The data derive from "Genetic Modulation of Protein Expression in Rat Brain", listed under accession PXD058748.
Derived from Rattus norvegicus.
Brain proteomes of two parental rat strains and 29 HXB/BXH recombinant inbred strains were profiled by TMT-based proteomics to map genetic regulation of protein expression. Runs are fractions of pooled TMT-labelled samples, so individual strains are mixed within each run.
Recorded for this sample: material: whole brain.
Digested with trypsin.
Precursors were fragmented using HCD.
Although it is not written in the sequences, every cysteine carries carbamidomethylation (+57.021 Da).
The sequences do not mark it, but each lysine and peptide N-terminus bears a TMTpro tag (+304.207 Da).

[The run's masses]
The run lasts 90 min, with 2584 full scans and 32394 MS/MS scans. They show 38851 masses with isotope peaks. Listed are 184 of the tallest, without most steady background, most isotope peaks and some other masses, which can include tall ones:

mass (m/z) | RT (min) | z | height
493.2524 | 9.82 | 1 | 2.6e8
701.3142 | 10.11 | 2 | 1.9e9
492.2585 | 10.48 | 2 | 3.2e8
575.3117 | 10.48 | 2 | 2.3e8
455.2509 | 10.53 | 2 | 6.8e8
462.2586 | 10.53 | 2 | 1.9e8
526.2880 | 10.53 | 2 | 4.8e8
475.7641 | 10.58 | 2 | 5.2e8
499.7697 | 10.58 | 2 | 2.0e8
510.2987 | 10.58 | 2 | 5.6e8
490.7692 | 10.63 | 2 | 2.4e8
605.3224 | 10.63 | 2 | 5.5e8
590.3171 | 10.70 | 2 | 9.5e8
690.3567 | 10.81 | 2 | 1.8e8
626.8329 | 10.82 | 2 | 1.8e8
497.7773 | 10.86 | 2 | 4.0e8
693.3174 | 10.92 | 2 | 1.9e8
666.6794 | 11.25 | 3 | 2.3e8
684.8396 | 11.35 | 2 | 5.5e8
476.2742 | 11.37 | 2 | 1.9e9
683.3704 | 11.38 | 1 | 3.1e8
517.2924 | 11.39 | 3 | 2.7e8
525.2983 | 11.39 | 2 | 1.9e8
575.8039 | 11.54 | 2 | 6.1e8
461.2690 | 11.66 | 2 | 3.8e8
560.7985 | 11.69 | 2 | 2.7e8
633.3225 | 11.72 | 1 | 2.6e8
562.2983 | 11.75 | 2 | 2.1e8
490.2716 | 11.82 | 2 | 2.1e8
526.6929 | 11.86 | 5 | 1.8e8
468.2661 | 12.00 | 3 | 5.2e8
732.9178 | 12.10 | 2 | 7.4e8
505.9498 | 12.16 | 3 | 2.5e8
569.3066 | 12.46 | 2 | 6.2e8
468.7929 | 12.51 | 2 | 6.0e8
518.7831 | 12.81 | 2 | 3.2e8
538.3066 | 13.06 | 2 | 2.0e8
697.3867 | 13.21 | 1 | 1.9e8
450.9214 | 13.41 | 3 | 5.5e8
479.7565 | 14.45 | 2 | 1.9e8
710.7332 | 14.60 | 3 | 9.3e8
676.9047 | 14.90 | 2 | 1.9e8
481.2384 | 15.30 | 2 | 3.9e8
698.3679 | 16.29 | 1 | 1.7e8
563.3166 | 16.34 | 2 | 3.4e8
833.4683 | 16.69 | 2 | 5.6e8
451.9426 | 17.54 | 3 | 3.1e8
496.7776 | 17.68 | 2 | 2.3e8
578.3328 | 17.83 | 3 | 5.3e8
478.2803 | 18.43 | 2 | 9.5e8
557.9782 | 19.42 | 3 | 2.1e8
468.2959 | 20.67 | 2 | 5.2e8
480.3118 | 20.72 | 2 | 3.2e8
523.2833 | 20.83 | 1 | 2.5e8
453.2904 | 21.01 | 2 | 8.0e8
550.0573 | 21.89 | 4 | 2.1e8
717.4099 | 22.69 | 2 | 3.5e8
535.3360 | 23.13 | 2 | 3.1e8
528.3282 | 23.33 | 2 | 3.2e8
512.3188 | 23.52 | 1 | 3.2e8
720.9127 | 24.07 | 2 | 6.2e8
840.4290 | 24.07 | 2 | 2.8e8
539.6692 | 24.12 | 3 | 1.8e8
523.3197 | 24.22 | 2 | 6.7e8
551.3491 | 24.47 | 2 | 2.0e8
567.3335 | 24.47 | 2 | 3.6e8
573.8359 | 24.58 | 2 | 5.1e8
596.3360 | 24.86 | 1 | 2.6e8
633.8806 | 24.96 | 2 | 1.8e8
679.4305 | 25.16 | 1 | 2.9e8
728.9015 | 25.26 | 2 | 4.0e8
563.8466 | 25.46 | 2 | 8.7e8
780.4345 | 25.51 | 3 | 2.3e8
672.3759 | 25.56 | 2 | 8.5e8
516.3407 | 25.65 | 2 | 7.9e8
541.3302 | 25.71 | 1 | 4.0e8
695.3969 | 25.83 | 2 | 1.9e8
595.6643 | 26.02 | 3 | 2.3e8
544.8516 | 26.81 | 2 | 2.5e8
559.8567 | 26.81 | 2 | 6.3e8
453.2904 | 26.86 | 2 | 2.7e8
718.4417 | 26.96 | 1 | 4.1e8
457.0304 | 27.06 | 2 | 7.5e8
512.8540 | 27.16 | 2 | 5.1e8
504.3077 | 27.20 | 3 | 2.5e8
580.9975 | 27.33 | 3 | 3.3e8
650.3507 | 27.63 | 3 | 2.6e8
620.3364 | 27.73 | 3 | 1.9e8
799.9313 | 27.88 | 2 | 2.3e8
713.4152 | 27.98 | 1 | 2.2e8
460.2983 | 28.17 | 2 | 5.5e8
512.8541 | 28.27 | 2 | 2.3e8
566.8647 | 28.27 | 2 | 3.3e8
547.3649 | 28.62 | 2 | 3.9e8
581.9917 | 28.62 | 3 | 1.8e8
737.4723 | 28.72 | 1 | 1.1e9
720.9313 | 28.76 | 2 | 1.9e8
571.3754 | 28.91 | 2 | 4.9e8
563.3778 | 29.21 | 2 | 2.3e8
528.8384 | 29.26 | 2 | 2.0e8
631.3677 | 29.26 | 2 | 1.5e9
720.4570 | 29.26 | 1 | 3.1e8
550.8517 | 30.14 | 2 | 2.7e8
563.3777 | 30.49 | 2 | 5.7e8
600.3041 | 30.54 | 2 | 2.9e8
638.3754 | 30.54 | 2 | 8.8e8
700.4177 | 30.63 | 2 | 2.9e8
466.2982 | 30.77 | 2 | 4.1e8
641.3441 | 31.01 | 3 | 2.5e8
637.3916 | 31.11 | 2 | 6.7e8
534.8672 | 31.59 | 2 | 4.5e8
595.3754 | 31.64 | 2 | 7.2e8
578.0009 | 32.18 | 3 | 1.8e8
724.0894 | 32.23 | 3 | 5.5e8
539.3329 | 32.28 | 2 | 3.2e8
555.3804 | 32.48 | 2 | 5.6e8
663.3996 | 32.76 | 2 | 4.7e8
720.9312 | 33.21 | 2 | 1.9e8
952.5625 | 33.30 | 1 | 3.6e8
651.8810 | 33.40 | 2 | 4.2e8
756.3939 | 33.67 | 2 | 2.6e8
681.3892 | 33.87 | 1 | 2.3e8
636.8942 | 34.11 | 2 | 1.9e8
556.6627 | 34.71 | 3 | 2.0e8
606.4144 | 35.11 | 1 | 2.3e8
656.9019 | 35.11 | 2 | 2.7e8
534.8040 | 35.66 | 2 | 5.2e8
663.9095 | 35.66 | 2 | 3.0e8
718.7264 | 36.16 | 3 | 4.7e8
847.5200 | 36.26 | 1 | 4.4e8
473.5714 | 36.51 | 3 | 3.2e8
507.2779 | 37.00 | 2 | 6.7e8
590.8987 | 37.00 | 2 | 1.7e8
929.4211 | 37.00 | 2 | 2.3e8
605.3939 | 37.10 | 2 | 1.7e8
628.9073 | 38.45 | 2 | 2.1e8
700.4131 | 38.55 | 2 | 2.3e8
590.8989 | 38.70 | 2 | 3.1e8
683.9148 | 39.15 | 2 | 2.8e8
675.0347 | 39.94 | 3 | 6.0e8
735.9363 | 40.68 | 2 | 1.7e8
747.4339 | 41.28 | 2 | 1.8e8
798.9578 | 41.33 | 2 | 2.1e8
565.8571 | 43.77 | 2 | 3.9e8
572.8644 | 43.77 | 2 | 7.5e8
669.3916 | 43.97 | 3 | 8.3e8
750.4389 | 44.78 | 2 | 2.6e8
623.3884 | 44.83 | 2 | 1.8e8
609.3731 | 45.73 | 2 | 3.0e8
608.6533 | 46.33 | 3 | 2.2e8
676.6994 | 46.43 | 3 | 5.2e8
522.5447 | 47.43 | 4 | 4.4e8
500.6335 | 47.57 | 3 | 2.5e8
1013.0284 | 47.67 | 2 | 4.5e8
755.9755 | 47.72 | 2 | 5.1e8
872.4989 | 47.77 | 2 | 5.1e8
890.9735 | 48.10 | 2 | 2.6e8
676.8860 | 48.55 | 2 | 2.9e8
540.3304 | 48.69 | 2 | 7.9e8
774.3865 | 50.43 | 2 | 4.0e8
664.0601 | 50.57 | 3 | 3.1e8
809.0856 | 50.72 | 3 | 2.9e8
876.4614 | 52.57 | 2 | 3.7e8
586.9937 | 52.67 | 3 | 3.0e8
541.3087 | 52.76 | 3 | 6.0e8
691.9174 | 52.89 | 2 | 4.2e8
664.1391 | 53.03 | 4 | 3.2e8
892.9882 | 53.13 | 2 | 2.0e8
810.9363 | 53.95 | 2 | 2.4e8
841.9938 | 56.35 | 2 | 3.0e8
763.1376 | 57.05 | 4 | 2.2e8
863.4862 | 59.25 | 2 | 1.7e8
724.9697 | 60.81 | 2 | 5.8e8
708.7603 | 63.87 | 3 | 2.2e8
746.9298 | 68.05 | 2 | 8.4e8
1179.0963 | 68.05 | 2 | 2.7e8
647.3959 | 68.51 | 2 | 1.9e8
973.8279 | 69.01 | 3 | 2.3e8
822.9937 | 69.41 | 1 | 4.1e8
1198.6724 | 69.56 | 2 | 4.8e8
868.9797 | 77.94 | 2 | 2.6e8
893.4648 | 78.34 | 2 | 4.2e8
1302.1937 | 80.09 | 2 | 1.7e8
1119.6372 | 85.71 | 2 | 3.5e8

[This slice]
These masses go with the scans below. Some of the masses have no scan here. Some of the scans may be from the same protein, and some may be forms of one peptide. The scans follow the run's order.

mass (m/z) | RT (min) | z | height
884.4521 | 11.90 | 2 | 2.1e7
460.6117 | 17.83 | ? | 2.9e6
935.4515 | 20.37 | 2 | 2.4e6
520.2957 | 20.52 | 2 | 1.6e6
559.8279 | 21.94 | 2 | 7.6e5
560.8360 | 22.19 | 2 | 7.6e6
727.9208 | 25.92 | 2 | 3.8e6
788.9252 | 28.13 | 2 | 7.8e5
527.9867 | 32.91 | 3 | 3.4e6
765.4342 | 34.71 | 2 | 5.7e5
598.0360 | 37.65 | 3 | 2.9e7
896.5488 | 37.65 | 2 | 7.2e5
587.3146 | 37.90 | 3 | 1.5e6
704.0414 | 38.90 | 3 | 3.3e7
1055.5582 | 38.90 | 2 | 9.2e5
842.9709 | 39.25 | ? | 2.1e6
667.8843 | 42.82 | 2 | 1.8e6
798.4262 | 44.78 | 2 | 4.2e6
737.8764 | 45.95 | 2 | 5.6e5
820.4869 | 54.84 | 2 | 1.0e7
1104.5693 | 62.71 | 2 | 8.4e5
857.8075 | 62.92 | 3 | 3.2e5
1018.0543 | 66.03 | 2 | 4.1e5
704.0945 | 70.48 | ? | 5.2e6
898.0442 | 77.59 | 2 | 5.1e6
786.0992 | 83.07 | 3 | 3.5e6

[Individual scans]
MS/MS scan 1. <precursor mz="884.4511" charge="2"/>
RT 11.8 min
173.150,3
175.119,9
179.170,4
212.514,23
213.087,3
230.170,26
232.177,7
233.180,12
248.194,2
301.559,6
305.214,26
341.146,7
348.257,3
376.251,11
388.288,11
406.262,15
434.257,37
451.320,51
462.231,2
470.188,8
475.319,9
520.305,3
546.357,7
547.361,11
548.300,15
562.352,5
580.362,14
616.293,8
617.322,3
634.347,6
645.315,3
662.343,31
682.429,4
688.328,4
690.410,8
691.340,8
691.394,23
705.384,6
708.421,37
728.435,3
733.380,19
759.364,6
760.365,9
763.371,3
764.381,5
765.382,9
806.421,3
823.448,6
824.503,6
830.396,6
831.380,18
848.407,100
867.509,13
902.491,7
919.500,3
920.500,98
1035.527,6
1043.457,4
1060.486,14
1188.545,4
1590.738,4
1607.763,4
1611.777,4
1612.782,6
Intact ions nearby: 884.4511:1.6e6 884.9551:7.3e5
Matched peaks:
451.32  y1
580.36  y2
708.42  y3
823.45  y4
920.50  y5
1035.53  y6
434.26  b1
548.30  b2
662.34  b3
733.38  b4
848.41  b5
1060.49  b7
1188.55  b8
562.35  y2-H2O
690.41  y3-H2O
691.39  y3-NH3
806.42  y4-NH3
902.49  y5-H2O
645.32  b3-NH3
830.40  b5-H2O
831.38  b5-NH3
1043.46  b7-NH3
406.26  a1
520.31  a2
634.35  a3
705.38  a4
213.09  internal DP
341.15  internal PDQ
470.19  internal PDQE
305.21  intact tag
Leading candidate: ENNADPDQEK (very strong)
Protein: Kinesin-like protein KIF21A (Kif21a, D3ZCG2)

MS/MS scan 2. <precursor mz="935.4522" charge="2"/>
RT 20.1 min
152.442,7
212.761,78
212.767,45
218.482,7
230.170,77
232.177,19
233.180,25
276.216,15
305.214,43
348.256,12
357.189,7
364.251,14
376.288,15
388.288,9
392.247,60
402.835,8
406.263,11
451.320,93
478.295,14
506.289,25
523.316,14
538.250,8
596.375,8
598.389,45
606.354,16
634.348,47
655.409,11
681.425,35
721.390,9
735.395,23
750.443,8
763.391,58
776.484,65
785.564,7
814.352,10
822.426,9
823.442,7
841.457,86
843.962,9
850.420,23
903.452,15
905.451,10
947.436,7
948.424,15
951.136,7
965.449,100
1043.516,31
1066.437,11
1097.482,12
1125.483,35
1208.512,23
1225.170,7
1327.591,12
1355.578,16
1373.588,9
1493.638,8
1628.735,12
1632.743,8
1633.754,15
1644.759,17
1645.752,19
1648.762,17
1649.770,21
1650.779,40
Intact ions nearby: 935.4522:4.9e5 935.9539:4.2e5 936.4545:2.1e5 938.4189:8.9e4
Matched peaks:
451.32  y1
598.39  y2
905.45  y4
392.25  b1
506.29  b2
634.35  b3
763.39  b4
850.42  b5
965.45  b6
1125.48  b7
681.43  y3-CH4SO
841.46  y4-CH4SO
1043.52  y6-CH4SO
947.44  b6-H2O
948.42  b6-NH3
1208.51  b8-CH4SO
1355.58  b9-CH4SO
364.25  a1
478.30  a2
606.35  a3
735.40  a4
822.43  a5
1097.48  a7
903.45  parent-CH4SO++
305.21  intact tag
Leading candidate: SNQESDCM(+15.99)FK (very strong)
Protein: Glycerol-3-phosphate phosphatase (Pgp, D3ZDK7)

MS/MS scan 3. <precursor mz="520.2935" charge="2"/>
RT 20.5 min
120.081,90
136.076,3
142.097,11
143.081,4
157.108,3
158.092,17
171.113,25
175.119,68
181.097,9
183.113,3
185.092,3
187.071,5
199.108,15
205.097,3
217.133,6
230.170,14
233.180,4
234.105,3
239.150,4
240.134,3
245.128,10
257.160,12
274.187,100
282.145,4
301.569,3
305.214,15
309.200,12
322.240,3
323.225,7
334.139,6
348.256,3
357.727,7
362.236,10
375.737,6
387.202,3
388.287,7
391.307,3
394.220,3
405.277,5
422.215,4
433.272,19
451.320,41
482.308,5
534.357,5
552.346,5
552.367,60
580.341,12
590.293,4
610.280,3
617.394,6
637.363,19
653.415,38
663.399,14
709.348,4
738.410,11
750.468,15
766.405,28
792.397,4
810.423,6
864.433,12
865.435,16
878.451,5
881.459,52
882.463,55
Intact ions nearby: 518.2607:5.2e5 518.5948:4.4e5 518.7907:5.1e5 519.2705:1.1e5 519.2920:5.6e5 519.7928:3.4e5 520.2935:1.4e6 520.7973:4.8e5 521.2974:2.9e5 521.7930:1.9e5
Matched peaks:
175.12  y1
274.19  y2
362.24  b1
433.27  b2
580.34  b3
637.36  b4
766.41  b5
157.11  y1-H2O
158.09  y1-NH3
257.16  y2-NH3
590.29  y5-NH3
405.28  a2
552.35  a3
738.41  a5
187.07  internal GE
205.10  internal FG
334.14  internal FGE
120.08  imm F
305.21  intact tag
Leading candidate: GAFGEVR (strong)
Protein: non-specific serine/threonine protein kinase (Stk38, A0A8I6GKQ3)

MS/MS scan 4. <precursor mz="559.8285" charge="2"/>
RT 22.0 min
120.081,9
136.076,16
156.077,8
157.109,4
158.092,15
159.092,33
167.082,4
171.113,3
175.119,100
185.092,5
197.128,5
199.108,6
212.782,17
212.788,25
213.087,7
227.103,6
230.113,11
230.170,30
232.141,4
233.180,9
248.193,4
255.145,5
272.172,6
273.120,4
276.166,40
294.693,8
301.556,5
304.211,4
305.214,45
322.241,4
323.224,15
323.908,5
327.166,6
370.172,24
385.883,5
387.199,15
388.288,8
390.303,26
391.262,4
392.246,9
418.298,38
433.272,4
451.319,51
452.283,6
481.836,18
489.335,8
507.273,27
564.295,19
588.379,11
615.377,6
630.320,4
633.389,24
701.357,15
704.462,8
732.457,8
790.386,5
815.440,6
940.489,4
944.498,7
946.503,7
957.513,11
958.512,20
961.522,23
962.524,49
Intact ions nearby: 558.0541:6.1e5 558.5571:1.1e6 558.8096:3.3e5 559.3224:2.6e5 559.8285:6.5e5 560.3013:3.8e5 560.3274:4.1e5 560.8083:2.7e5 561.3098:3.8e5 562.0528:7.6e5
Matched peaks:
175.12  y1
387.20  y3
630.32  y6
701.36  y7
418.30  b1
489.34  b2
633.39  b4
732.46  b5
157.11  y1-H2O
158.09  y1-NH3
273.12  y2-NH3
370.17  y3-NH3
615.38  b4-H2O
390.30  a1
704.46  a5
305.21  intact tag
Leading candidate: LASGVPDR (moderate)
Protein: Ig-like domain-containing protein (ENSRNOG00000063035, A0A8I5ZMT8), if the peptide is right

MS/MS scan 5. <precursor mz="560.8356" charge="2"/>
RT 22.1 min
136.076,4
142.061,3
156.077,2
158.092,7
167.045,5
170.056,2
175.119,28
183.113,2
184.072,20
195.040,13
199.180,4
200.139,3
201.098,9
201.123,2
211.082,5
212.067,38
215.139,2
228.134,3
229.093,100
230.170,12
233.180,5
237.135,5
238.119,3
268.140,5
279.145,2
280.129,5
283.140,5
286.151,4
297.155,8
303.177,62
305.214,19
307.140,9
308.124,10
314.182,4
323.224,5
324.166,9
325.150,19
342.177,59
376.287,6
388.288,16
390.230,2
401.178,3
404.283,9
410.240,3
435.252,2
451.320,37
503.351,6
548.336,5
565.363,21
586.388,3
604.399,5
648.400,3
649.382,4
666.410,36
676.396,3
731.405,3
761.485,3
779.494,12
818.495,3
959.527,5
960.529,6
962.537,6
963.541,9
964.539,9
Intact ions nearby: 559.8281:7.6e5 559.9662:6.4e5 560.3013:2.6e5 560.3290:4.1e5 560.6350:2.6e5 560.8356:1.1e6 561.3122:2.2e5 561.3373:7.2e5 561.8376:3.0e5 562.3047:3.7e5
Matched peaks:
175.12  y1
303.18  y3
404.28  b1
503.35  b2
604.40  b3
818.50  b5
158.09  y1-NH3
286.15  y3-NH3
401.18  y4-NH3
586.39  b3-H2O
376.29  a1
305.21  intact tag
Leading candidate: VVTVDGAR (strong)
Protein: small monomeric GTPase (Rab37, A0A8I6ALE4)

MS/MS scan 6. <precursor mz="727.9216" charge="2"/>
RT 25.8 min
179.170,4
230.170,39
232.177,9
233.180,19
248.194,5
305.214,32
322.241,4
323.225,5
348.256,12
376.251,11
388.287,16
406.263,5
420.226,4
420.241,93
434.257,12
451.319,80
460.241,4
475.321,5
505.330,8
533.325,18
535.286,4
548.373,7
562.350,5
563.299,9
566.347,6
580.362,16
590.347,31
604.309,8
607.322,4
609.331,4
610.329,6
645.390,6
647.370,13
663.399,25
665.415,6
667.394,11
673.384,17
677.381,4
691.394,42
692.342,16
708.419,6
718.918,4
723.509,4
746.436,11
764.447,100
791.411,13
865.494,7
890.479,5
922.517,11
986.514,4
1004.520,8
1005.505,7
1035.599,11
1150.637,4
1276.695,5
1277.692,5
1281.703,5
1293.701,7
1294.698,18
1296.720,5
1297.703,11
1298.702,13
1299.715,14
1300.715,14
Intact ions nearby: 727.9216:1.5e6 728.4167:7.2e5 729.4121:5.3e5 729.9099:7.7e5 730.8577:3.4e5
Matched peaks:
451.32  y1
580.36  y2
667.39  y3
764.45  y4
865.49  y5
922.52  y6
1035.60  y7
420.24  b1
533.33  b2
590.35  b3
691.39  b4
1004.52  b7
746.44  y4-H2O
673.38  b4-H2O
986.51  b7-H2O
505.33  a2
562.35  a3
663.40  a4
718.92  parent-H2O++
305.21  intact tag
Leading candidate: DLGTPSEK (weak) / DIGTPSEK (very weak)
Leucine and isoleucine cannot be told apart here.
Protein: Protein kinase domain-containing protein (AABR07040938.1, A0ABK0LRM0)

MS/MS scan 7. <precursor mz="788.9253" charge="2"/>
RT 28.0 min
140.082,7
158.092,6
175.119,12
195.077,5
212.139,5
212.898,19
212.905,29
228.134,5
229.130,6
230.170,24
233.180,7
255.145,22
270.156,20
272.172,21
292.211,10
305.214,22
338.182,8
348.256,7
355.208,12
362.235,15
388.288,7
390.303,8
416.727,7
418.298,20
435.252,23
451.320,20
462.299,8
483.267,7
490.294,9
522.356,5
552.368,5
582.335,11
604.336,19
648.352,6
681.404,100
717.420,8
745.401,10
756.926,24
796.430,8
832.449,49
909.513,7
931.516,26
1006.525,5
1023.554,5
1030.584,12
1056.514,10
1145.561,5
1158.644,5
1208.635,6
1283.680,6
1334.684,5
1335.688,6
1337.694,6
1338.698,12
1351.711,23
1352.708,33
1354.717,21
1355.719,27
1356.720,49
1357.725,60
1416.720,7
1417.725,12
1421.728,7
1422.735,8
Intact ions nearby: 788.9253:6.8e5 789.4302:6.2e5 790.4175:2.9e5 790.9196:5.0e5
Matched peaks:
175.12  y1
272.17  y2
745.40  y6
362.24  b1
490.29  b2
604.34  b3
717.42  b4
832.45  b5
931.52  b6
1030.58  b7
1158.64  b8
158.09  y1-NH3
255.15  y2-NH3
355.21  y3-CH4SO
483.27  y4-CH4SO
582.34  y5-CH4SO
681.40  y6-CH4SO
796.43  y7-CH4SO
909.51  y8-CH4SO
1023.55  y9-CH4SO
462.30  a2
756.93  parent-CH4SO++
305.21  intact tag
Leading candidate: GQNLDVVQM(+15.99)PR (very strong)
Protein: Plexin-B1 (Plxnb1, D3ZDX5)

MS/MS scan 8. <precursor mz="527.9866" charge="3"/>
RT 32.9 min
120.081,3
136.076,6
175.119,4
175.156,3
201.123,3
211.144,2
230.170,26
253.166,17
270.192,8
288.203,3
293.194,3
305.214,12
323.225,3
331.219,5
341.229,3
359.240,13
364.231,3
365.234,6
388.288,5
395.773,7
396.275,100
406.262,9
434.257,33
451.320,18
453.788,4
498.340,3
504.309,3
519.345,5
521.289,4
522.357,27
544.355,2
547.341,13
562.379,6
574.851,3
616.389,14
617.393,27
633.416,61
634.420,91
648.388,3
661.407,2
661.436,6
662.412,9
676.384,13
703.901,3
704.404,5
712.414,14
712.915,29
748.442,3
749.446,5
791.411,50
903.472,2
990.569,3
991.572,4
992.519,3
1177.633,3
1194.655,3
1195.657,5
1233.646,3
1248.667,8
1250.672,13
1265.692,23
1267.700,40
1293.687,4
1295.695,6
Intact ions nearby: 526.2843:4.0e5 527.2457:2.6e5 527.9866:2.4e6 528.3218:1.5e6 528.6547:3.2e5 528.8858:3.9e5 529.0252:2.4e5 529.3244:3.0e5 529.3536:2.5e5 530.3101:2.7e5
Matched peaks:
451.32  y1
522.36  y2
396.28  y4++
453.79  y5++
574.85  y7++
434.26  b1
547.34  b2
676.38  b3
791.41  b4
253.17  y2-NH3++
661.44  y3-NH3
331.22  y3-NH3++
406.26  a1
519.35  a2
648.39  a3
341.23  internal LRA
305.21  intact tag
Leading candidate: EIEDLRAK (very strong)
Protein: Kinesin-like protein KIF21A (Kif21a, D3ZCG2)

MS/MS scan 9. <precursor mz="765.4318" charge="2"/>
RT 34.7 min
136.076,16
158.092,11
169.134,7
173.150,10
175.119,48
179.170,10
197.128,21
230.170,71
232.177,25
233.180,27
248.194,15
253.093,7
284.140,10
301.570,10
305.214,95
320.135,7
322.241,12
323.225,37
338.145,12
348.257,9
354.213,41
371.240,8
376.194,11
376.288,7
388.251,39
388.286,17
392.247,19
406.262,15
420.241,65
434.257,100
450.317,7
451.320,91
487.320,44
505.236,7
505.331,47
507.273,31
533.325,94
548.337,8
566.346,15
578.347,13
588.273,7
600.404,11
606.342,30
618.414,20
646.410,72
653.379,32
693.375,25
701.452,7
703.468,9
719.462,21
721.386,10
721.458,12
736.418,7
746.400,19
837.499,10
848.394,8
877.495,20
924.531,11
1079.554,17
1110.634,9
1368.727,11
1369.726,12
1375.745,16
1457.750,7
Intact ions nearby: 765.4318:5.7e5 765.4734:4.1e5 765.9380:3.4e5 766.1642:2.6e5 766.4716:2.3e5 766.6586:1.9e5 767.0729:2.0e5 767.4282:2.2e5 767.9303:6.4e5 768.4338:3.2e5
Matched peaks:
451.32  y1
566.35  y2
653.38  y3
837.50  y5
924.53  y6
1110.63  y8
420.24  b1
507.27  b2
606.34  b3
693.38  b4
877.50  b6
1079.55  b8
548.34  y2-H2O
746.40  b5-H2O
392.25  a1
578.35  a3
305.21  intact tag
Leading candidate: DSVSALSDK (strong)
Protein: Motile sperm domain-containing protein 2 (Mospd2, A0A0G2K8D1)

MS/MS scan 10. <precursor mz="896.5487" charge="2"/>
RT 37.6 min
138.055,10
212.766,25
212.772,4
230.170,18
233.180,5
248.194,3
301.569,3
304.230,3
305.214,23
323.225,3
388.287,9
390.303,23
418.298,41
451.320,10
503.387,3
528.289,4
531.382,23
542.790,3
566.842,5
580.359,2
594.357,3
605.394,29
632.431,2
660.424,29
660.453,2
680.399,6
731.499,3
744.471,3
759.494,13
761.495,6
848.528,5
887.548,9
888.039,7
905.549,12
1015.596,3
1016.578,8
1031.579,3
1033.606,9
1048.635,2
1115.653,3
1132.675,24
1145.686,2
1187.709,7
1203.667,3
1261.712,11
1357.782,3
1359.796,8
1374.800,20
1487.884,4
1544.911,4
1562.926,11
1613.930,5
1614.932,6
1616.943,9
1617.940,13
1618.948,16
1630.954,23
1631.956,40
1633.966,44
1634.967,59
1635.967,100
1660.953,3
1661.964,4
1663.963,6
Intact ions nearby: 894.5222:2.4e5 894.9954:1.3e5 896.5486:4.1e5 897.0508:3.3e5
Matched peaks:
451.32  y1
605.39  y3
761.50  y4
848.53  y5
905.55  y6
1033.61  y7
1132.68  y8
566.84  y8++
1261.71  y9
1374.80  y10
418.30  b1
531.38  b2
660.42  b3
759.49  b4
887.55  b5
1187.71  b8
594.36  b8++
744.47  y4-NH3
1015.60  y7-H2O
1016.58  y7-NH3
1115.65  y8-NH3
1357.78  y10-NH3
390.30  a1
503.39  a2
632.43  a3
731.50  a4
888.04  parent-NH3++
305.21  intact tag
Leading candidate: LLEVQGSRPGK (very strong)
Protein: Serine/threonine-protein phosphatase PP1-alpha catalytic subunit (Ppp1ca, P62138)

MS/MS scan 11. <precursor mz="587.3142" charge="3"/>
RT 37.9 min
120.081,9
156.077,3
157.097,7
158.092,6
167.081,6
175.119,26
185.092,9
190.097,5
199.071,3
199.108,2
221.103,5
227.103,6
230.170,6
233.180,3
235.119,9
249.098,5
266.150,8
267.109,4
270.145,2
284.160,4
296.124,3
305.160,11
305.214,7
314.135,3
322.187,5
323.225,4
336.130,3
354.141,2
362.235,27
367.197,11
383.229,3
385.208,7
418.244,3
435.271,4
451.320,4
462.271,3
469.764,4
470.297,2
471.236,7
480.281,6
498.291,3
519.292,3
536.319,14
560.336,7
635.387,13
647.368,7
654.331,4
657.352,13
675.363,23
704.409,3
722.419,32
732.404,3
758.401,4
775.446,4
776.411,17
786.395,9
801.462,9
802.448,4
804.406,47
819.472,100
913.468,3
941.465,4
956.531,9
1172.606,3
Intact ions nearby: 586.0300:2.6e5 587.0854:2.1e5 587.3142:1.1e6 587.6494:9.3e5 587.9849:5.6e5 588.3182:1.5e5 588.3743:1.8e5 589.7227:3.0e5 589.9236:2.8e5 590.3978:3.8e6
Matched peaks:
175.12  y1
322.19  y2
435.27  y3
536.32  y4
635.39  y5
722.42  y6
819.47  y7
956.53  y8
1172.61  y10
362.24  b1
675.36  b4
804.41  b5
941.47  b6
471.24  b6++
158.09  y1-NH3
305.16  y2-NH3
418.24  y3-NH3
519.29  y4-NH3
704.41  y6-H2O
801.46  y7-H2O
802.45  y7-NH3
469.76  y8-H2O++
657.35  b4-H2O
786.40  b5-H2O
654.33  b10-H2O++
560.34  a3
647.37  a4
776.41  a5
913.47  a6
157.10  internal PS-CO
167.08  internal PS-H2O
185.09  internal PS
199.11  internal PE-CO
227.10  internal PE
235.12  internal HP
249.10  internal EH-H2O
266.15  internal PSV-H2O
267.11  internal EH
284.16  internal PSV
296.12  internal PES-H2O
314.14  internal PES
336.13  internal SEH-H2O
354.14  internal SEH
385.21  internal PSVT
498.29  internal PSVTL
120.08  imm F
305.21  intact tag
Leading candidate: GPESEHPSVTLFR (very strong)
Protein: Aminoacylase-1A (Acy1a, Q6AYS7)

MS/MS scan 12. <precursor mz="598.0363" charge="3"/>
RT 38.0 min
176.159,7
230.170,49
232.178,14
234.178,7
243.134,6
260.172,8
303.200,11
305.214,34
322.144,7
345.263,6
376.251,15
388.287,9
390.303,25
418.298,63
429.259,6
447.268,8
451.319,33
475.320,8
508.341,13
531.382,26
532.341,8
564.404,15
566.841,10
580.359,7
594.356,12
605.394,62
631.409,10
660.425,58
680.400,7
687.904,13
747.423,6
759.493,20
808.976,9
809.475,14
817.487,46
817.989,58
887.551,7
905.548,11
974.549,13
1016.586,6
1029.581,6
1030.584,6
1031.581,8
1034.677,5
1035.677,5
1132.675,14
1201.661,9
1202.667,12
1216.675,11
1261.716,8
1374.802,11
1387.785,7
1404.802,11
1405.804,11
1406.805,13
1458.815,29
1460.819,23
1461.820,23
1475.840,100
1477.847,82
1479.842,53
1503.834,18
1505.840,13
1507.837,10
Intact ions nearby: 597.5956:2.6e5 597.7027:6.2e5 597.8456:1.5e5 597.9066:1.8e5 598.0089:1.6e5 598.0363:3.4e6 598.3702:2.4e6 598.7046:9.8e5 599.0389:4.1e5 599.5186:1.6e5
The same neutral mass as scan 10, at another charge and at about the same time. Shared peaks include scan 10's b8++, y1, y3, y6, y8, y8++, y9 and y10.
Matched peaks:
451.32  y1
508.34  y2
605.39  y3
303.20  y3++
905.55  y6
1132.68  y8
566.84  y8++
1261.72  y9
1374.80  y10
687.90  y10++
418.30  b1
531.38  b2
660.43  b3
759.49  b4
887.55  b5
594.36  b8++
1016.59  y7-NH3
390.30  a1
305.21  intact tag
Leading candidate: LLEVQGSRPGK (very strong)
Protein: Serine/threonine-protein phosphatase PP1-alpha catalytic subunit (Ppp1ca, P62138)

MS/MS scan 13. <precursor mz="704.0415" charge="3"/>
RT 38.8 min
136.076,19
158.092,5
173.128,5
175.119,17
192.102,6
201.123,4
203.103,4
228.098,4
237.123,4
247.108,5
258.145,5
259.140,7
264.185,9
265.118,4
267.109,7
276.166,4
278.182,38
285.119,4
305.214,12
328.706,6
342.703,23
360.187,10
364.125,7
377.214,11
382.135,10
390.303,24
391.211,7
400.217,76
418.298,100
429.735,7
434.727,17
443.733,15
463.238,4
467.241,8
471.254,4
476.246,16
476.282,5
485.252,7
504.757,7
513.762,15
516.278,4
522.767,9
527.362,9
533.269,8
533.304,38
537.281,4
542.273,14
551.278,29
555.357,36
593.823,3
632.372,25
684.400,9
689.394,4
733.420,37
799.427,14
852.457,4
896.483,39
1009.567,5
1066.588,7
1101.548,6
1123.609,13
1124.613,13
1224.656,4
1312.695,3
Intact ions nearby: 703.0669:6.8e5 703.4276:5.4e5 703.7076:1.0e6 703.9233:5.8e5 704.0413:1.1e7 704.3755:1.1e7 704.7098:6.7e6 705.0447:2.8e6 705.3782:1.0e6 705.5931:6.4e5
Matched peaks:
175.12  y1
276.17  y2
377.21  y3
476.28  y4
533.30  y5
632.37  y6
733.42  y7
896.48  y8
1009.57  y9
1066.59  y10
1123.61  y11
1224.66  y12
476.25  y14+++
418.30  b1
555.36  b2
278.18  b2++
684.40  b3
342.70  b3++
799.43  b4
400.22  b4++
443.73  b5++
522.77  b7++
1101.55  b8
551.28  b8++
158.09  y1-NH3
259.14  y2-NH3
360.19  y3-NH3
516.28  y5-NH3
391.21  b4-H2O++
434.73  b5-H2O++
485.25  b6-H2O++
513.76  b7-H2O++
542.27  b8-H2O++
390.30  a1
527.36  a2
173.13  internal TV-CO
201.12  internal TV
203.10  internal TT
237.12  internal YT-CO
247.11  internal YT-H2O
258.15  internal TVG
265.12  internal YT
267.11  internal HE
364.13  internal HED-H2O
382.14  internal HED
136.08  imm Y
305.21  intact tag
1124.61  y11 isotope
Leading candidate: IHEDSTGGIYTVGVTTR (very strong)
Protein: Kinesin-like protein KIF21A (Kif21a, D3ZCG2)

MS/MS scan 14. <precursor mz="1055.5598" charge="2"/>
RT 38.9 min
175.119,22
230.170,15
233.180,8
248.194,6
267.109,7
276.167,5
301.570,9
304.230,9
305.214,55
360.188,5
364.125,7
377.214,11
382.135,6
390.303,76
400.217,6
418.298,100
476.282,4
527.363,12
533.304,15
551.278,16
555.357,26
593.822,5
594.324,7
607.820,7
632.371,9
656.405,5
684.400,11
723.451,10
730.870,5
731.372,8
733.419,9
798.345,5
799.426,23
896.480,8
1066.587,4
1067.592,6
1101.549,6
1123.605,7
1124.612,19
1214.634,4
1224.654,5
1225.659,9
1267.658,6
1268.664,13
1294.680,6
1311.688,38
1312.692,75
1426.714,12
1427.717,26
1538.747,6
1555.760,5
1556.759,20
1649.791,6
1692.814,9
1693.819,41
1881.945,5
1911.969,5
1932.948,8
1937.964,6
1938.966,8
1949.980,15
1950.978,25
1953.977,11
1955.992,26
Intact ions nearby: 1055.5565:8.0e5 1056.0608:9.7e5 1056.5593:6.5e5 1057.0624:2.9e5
Same neutral mass as scan 13, in a different charge state and at about the same time. Recurring here: that scan's y4, y5, y6, y7, y8, y10, y11 and y12.
Matched peaks:
175.12  y1
276.17  y2
377.21  y3
476.28  y4
533.30  y5
632.37  y6
733.42  y7
896.48  y8
1066.59  y10
1123.61  y11
1224.65  y12
1311.69  y13
1426.71  y14
1555.76  y15
1692.81  y16
418.30  b1
555.36  b2
684.40  b3
799.43  b4
1101.55  b8
551.28  b8++
1214.63  b9
607.82  b9++
360.19  y3-NH3
730.87  b11-H2O++
390.30  a1
527.36  a2
656.41  a3
267.11  internal HE
364.13  internal HED-H2O
382.14  internal HED
305.21  intact tag
731.37  b11-H2O++ isotope
Leading candidate: IHEDSTGGIYTVGVTTR (very strong)
Protein: Kinesin-like protein KIF21A (Kif21a, D3ZCG2)

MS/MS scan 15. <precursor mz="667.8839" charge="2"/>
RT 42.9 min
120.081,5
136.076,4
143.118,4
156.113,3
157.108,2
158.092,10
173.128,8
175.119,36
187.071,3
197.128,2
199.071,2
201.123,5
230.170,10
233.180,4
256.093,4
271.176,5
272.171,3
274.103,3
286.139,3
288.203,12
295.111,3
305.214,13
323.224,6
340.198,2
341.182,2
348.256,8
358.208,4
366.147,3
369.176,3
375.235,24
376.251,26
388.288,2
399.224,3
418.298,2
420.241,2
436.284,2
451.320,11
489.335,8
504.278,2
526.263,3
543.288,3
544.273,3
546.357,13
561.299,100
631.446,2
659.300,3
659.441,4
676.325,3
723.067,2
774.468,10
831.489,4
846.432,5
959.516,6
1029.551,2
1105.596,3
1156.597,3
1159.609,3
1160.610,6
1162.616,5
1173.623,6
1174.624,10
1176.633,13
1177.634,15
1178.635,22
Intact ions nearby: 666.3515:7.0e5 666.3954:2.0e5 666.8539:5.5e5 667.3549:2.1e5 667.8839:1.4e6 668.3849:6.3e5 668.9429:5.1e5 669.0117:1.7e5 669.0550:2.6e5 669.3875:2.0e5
Matched peaks:
175.12  y1
288.20  y2
375.24  y3
504.28  y4
561.30  y5
676.33  y6
846.43  y8
959.52  y9
376.25  b1
489.34  b2
546.36  b3
659.44  b4
774.47  b5
831.49  b6
157.11  y1-H2O
158.09  y1-NH3
271.18  y2-NH3
358.21  y3-NH3
543.29  y5-H2O
544.27  y5-NH3
659.30  y6-NH3
1029.55  b8-H2O
348.26  a1
631.45  a4
173.13  internal SI-CO
187.07  internal GE
201.12  internal SI
256.09  internal GES-H2O
274.10  internal GES
286.14  internal GLD
399.22  internal LGLD
305.21  intact tag
Leading candidate: ALGLDGESIR (very strong)
Protein: Zinc finger CCCH-type containing 7B (Zc3h7b, A0ABK0L6W0)

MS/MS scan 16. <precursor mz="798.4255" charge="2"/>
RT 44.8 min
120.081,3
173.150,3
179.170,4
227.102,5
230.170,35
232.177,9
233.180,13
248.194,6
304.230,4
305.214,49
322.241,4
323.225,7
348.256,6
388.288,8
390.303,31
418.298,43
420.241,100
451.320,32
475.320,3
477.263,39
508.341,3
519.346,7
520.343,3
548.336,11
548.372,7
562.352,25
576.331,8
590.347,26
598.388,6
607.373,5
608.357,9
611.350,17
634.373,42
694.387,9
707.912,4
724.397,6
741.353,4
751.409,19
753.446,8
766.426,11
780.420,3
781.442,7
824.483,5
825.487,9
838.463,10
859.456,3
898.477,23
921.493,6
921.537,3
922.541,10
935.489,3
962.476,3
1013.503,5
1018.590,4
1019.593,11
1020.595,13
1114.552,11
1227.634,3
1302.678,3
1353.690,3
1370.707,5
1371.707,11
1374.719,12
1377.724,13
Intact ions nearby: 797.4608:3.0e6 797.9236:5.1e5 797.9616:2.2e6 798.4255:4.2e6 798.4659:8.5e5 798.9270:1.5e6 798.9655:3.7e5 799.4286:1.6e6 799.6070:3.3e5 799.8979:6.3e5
Matched peaks:
451.32  y1
611.35  y2
962.48  y5
418.30  b1
519.35  b2
634.37  b3
781.44  b4
838.46  b5
694.39  y3-CH4SO
741.35  y3-NH3
751.41  y4-CH4SO
898.48  y5-CH4SO
1013.50  y6-CH4SO
1114.55  y7-CH4SO
390.30  a1
753.45  a4
766.43  parent-CH4SO++
120.08  imm F
305.21  intact tag
Leading candidate: ITDFGM(+15.99)CK (very strong)
Protein: Protein kinase C gamma type (Prkcg, P63319)

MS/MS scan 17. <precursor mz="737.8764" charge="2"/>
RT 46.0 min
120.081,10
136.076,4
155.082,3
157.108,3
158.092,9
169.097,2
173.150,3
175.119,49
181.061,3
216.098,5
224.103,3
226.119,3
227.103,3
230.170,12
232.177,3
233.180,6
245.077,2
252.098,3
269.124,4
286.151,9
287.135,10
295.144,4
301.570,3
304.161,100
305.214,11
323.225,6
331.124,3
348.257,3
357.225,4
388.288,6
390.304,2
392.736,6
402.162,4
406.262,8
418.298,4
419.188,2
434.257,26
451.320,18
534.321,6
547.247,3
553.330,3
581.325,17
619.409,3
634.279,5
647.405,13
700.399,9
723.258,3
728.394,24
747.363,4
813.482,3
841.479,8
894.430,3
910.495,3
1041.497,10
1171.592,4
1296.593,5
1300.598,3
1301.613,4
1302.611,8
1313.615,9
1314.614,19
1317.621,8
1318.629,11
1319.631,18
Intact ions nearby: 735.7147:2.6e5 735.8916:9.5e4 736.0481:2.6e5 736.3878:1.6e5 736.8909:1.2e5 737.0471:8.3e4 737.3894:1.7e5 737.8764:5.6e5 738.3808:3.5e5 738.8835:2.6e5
Matched peaks:
175.12  y1
304.16  y2
419.19  y3
547.25  y4
634.28  y5
747.36  y6
894.43  y7
1041.50  y8
434.26  b1
581.33  b2
728.39  b3
841.48  b4
1171.59  b7
157.11  y1-H2O
158.09  y1-NH3
286.15  y2-H2O
287.14  y2-NH3
402.16  y3-NH3
910.50  b5-H2O
406.26  a1
553.33  a2
700.40  a3
813.48  a4
216.10  internal SQ
245.08  internal DE
295.14  internal FF
331.12  internal SQD
120.08  imm F
305.21  intact tag
Leading candidate: EFFISQDER (very strong)
Protein: tRNA-yW synthesizing protein 5 (Tyw5, D3ZY75)

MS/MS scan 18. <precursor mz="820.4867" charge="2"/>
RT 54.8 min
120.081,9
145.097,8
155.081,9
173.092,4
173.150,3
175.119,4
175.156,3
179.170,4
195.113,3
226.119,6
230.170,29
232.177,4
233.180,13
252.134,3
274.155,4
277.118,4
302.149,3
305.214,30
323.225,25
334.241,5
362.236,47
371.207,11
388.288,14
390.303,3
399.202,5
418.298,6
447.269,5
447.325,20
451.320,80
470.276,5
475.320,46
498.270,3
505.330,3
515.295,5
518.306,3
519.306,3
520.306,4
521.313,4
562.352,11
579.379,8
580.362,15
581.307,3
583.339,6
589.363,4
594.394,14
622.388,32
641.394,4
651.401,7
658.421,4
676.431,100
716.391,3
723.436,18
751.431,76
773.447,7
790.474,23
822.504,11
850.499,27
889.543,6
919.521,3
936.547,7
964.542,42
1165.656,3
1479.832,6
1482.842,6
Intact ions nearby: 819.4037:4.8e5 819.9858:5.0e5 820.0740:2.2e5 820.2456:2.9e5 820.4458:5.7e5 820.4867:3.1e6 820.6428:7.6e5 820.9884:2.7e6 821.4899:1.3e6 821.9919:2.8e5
Matched peaks:
451.32  y1
579.38  y2
676.43  y3
790.47  y4
889.54  y5
1165.66  y7
362.24  b1
475.32  b2
622.39  b3
751.43  b4
850.50  b5
964.54  b6
562.35  y2-NH3
658.42  y3-H2O
773.45  y4-NH3
334.24  a1
447.33  a2
594.39  a3
723.44  a4
822.50  a5
936.55  a6
226.12  internal PQ
277.12  internal FE
120.08  imm F
305.21  intact tag
Leading candidate: GLFEVNPQK (very strong)
Protein: Adipocyte plasma membrane-associated protein (Apmap, Q7TP48)

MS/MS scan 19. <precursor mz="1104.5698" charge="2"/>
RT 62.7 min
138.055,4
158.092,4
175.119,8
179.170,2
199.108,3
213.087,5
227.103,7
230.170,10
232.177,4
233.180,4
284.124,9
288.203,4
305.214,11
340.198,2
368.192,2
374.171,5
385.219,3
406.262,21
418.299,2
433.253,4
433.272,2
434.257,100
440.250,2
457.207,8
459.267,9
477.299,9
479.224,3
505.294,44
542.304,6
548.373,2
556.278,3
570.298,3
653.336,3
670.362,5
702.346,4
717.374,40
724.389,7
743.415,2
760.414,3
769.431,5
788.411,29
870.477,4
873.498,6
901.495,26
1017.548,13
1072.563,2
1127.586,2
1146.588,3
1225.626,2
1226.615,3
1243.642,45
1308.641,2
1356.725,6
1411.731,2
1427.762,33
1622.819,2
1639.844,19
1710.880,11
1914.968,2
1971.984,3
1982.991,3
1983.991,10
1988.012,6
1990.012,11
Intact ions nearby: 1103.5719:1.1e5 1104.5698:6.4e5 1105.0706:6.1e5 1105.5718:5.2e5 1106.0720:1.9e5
Matched peaks:
175.12  y1
288.20  y2
459.27  y4
434.26  b1
505.29  b2
717.37  b4
788.41  b5
901.50  b6
1127.59  b8
158.09  y1-NH3
385.22  y3-NH3
542.30  y5-CH4SO
670.36  y6-CH4SO
769.43  y7-CH4SO
870.48  y8-CH4SO
1017.55  y9-CH4SO
1146.59  y10-CH4SO
1243.64  y11-CH4SO
1356.73  y12-CH4SO
702.35  y12-NH3++
1427.76  y13-CH4SO
1639.84  y15-CH4SO
1710.88  y16-CH4SO
406.26  a1
477.30  a2
760.41  a5
873.50  a6
1072.56  parent-CH4SO++
199.11  internal PE-CO
213.09  internal PD
227.10  internal PE
284.12  internal APD
374.17  internal PEF
305.21  intact tag
Leading candidate: EAPDALPEFTVQM(+15.99)GNLR (very strong)
Protein: Plexin-B1 (Plxnb1, D3ZDX5)

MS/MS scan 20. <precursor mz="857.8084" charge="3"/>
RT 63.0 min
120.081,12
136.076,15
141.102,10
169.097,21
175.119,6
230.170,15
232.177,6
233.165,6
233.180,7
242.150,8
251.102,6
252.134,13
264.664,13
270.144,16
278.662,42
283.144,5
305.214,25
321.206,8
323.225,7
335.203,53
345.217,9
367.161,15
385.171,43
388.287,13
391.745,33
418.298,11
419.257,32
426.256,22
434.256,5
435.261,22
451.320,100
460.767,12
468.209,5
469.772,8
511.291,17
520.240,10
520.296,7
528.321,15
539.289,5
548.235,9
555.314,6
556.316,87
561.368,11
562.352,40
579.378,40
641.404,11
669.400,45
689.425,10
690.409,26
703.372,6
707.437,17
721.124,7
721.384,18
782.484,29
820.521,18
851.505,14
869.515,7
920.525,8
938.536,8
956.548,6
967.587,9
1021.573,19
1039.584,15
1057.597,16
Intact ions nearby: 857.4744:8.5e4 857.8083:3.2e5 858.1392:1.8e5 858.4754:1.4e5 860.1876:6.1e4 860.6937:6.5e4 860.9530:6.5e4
Matched peaks:
451.32  y1
579.38  y2
707.44  y3
820.52  y4
967.59  y5
419.26  b1
556.32  b2
278.66  b2++
669.40  b3
335.20  b3++
782.48  b4
391.75  b4++
869.52  b5
435.26  b5++
956.55  b6
1057.60  b7
721.38  b11++
561.37  y2-H2O
562.35  y2-NH3
689.43  y3-H2O
690.41  y3-NH3
539.29  b2-NH3
851.51  b5-H2O
426.26  b5-H2O++
938.54  b6-H2O
469.77  b6-H2O++
1039.58  b7-H2O
520.30  b7-H2O++
528.32  a2
641.40  a3
141.10  internal PA-CO
169.10  internal PA
242.15  internal LQ
252.13  internal TPA-H2O
270.14  internal TPA
385.17  internal PATD
548.24  internal PATDY
120.08  imm F
136.08  imm Y
305.21  intact tag
Leading candidate: NHLLSSTPATDYFLQQK (very strong)
Protein: Oxysterol-binding protein (Osbpl8, A0A0G2JXN8)

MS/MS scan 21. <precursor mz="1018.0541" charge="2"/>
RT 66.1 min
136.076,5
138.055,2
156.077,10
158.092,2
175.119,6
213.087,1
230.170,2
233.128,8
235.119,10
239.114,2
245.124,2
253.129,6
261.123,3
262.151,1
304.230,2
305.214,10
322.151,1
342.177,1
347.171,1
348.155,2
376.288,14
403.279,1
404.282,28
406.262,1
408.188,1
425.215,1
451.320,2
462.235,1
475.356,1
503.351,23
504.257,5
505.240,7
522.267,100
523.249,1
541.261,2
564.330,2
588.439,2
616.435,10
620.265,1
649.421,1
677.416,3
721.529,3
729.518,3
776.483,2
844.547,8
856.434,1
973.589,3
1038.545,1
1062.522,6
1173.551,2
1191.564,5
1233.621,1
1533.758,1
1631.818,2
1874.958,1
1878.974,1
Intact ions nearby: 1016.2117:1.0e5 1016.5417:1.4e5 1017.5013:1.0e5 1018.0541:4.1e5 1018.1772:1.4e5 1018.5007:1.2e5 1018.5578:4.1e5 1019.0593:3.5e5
Matched peaks:
175.12  y1
262.15  y2
425.22  y3
522.27  y4
1062.52  y10
1191.56  y11
1631.82  y15
404.28  b1
503.35  b2
616.44  b3
729.52  b4
844.55  b5
973.59  b6
158.09  y1-NH3
245.12  y2-NH3
408.19  y3-NH3
504.26  y4-H2O
505.24  y4-NH3
620.27  y5-NH3
523.25  y10-NH3++
1173.55  y11-H2O
376.29  a1
475.36  a2
588.44  a3
213.09  internal DP
233.13  internal PY-CO
261.12  internal PY
348.16  internal PYS
541.26  internal PTAGVD
136.08  imm Y
305.21  intact tag
Leading candidate: VVILDEPTAGVDPYSR (very strong)
Protein: P-type phospholipid transporter (Abca1, A0A8I5ZLK5)

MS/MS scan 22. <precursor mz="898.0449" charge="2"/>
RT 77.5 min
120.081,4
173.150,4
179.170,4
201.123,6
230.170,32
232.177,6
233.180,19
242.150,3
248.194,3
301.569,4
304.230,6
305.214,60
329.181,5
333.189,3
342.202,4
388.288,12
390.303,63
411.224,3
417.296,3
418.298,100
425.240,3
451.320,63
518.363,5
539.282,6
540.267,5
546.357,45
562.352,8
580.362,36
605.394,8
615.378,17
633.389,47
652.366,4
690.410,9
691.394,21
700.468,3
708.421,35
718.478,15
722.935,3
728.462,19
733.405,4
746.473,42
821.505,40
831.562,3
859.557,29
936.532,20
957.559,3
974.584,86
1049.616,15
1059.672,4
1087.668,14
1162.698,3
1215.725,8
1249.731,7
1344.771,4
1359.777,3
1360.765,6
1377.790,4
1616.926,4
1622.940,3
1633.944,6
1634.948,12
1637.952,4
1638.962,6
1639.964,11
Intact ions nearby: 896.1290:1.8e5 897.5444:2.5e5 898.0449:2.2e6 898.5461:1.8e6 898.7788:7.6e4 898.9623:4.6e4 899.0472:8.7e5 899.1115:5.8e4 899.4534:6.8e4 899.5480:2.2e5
Matched peaks:
451.32  y1
580.36  y2
708.42  y3
821.51  y4
936.53  y5
1049.62  y6
1162.70  y7
1249.73  y8
1377.79  y9
418.30  b1
546.36  b2
633.39  b3
746.47  b4
859.56  b5
974.58  b6
1087.67  b7
1215.73  b8
1344.77  b9
562.35  y2-H2O
690.41  y3-H2O
691.39  y3-NH3
1359.78  y9-H2O
1360.77  y9-NH3
615.38  b3-H2O
728.46  b4-H2O
957.56  b6-NH3
390.30  a1
518.36  a2
605.39  a3
718.48  a4
831.56  a5
1059.67  a7
201.12  internal SL
242.15  internal IQ
329.18  internal QSL
342.20  internal LLD
305.21  intact tag
Leading candidate: IQSLLDIQEK (very strong)
Protein: Ubiquitin carboxyl-terminal hydrolase 7 (Usp7, Q4VSI4)

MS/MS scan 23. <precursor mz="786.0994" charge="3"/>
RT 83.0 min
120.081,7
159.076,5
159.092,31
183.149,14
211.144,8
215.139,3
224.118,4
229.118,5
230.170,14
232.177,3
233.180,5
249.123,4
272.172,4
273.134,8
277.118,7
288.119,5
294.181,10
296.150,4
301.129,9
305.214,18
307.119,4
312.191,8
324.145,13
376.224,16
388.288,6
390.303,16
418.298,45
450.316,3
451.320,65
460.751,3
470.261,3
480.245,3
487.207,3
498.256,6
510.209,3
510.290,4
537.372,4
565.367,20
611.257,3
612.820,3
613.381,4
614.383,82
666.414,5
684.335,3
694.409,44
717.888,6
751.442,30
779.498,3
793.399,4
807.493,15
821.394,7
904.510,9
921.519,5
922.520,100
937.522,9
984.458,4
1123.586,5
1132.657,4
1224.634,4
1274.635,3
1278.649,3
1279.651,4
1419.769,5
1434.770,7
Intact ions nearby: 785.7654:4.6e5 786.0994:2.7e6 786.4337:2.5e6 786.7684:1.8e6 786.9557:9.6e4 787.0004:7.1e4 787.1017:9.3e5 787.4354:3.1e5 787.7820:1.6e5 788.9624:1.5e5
Matched peaks:
451.32  y1
614.38  y2
751.44  y3
376.22  y3++
937.52  y4
1123.59  y6
1224.63  y7
612.82  y7++
1434.77  y9
717.89  y9++
418.30  b1
565.37  b2
694.41  b3
807.49  b4
922.52  b5
1132.66  b7
1419.77  b10
460.75  y4-NH3++
904.51  b5-H2O
390.30  a1
537.37  a2
666.41  a3
779.50  a4
159.08  internal TG
183.15  internal PL-CO
211.14  internal PL
215.14  internal LT
229.12  internal LD
249.12  internal FE-CO
273.13  internal HY-CO
277.12  internal FE
288.12  internal TGE
294.18  internal PLT-H2O
296.15  internal WH-CO
301.13  internal HY
312.19  internal PLT
324.15  internal WH
487.21  internal WHY
498.26  internal PLTGE
510.21  internal GEWH
684.34  internal PLTGEW
120.08  imm F
159.09  imm W
305.21  intact tag
Leading candidate: LFELDPLTGEWHYK (very strong)
Protein: Oxysterol-binding protein (Osbpl8, A0A0G2JXN8)

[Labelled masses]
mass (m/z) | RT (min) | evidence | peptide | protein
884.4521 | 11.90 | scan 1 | ENNADPDQEK | Kif21a
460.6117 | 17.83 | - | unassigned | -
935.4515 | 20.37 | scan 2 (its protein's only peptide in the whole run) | SNQESDCM(+15.99)FK | Pgp (rests on one peptide)
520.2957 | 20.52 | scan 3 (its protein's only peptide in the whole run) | GAFGEVR | Stk38 (rests on one peptide)
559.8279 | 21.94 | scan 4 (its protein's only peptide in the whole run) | LASGVPDR (uncertain) | Ig-like domain-containing protein (A0A8I5ZMT8), if the peptide is right (rests on one peptide)
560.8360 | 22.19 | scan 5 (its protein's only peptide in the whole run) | VVTVDGAR | Rab37 (rests on one peptide)
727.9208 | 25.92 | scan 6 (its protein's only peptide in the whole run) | DLGTPSEK (I or L uncertain) | Protein kinase domain-containing protein (A0ABK0LRM0) (rests on one peptide)
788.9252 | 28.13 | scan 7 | GQNLDVVQM(+15.99)PR | Plxnb1
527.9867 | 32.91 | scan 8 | EIEDLRAK | Kif21a
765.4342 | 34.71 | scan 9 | DSVSALSDK | Mospd2
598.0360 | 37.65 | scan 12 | LLEVQGSRPGK | Ppp1ca
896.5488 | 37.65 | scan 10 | LLEVQGSRPGK | Ppp1ca
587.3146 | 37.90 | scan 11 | GPESEHPSVTLFR | Acy1a
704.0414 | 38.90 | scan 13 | IHEDSTGGIYTVGVTTR | Kif21a
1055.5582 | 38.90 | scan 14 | IHEDSTGGIYTVGVTTR | Kif21a
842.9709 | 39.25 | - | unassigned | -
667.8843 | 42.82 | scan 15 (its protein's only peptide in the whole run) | ALGLDGESIR | Zc3h7b (rests on one peptide)
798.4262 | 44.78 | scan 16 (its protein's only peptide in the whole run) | ITDFGM(+15.99)CK | Prkcg (rests on one peptide)
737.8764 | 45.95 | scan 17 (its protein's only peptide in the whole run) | EFFISQDER | Tyw5 (rests on one peptide)
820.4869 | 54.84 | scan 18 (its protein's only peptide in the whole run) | GLFEVNPQK | Apmap (rests on one peptide)
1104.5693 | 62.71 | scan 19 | EAPDALPEFTVQM(+15.99)GNLR | Plxnb1
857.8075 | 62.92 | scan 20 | NHLLSSTPATDYFLQQK | Osbpl8
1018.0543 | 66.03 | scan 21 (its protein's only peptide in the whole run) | VVILDEPTAGVDPYSR | Abca1 (rests on one peptide)
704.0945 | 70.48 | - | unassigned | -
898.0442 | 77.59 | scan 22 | IQSLLDIQEK | Usp7
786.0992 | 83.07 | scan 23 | LFELDPLTGEWHYK | Osbpl8

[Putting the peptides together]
- Scans 1, 8, 13 and 14: 3 peptides of Kinesin-like protein KIF21A (Kif21a, D3ZCG2). These scans cover residues 177-193, 485-492 and 576-585 of its 1672 residues.
- Scans 7 and 19: 2 peptides of Plexin-B1 (Plxnb1, D3ZDX5). These scans cover residues 1272-1282 and 1439-1455 of its 2121 residues.
- Scans 20 and 23: 2 peptides of Oxysterol-binding protein (Osbpl8, A0A0G2JXN8). These scans cover residues 752-765 and 874-890 of its 910 residues.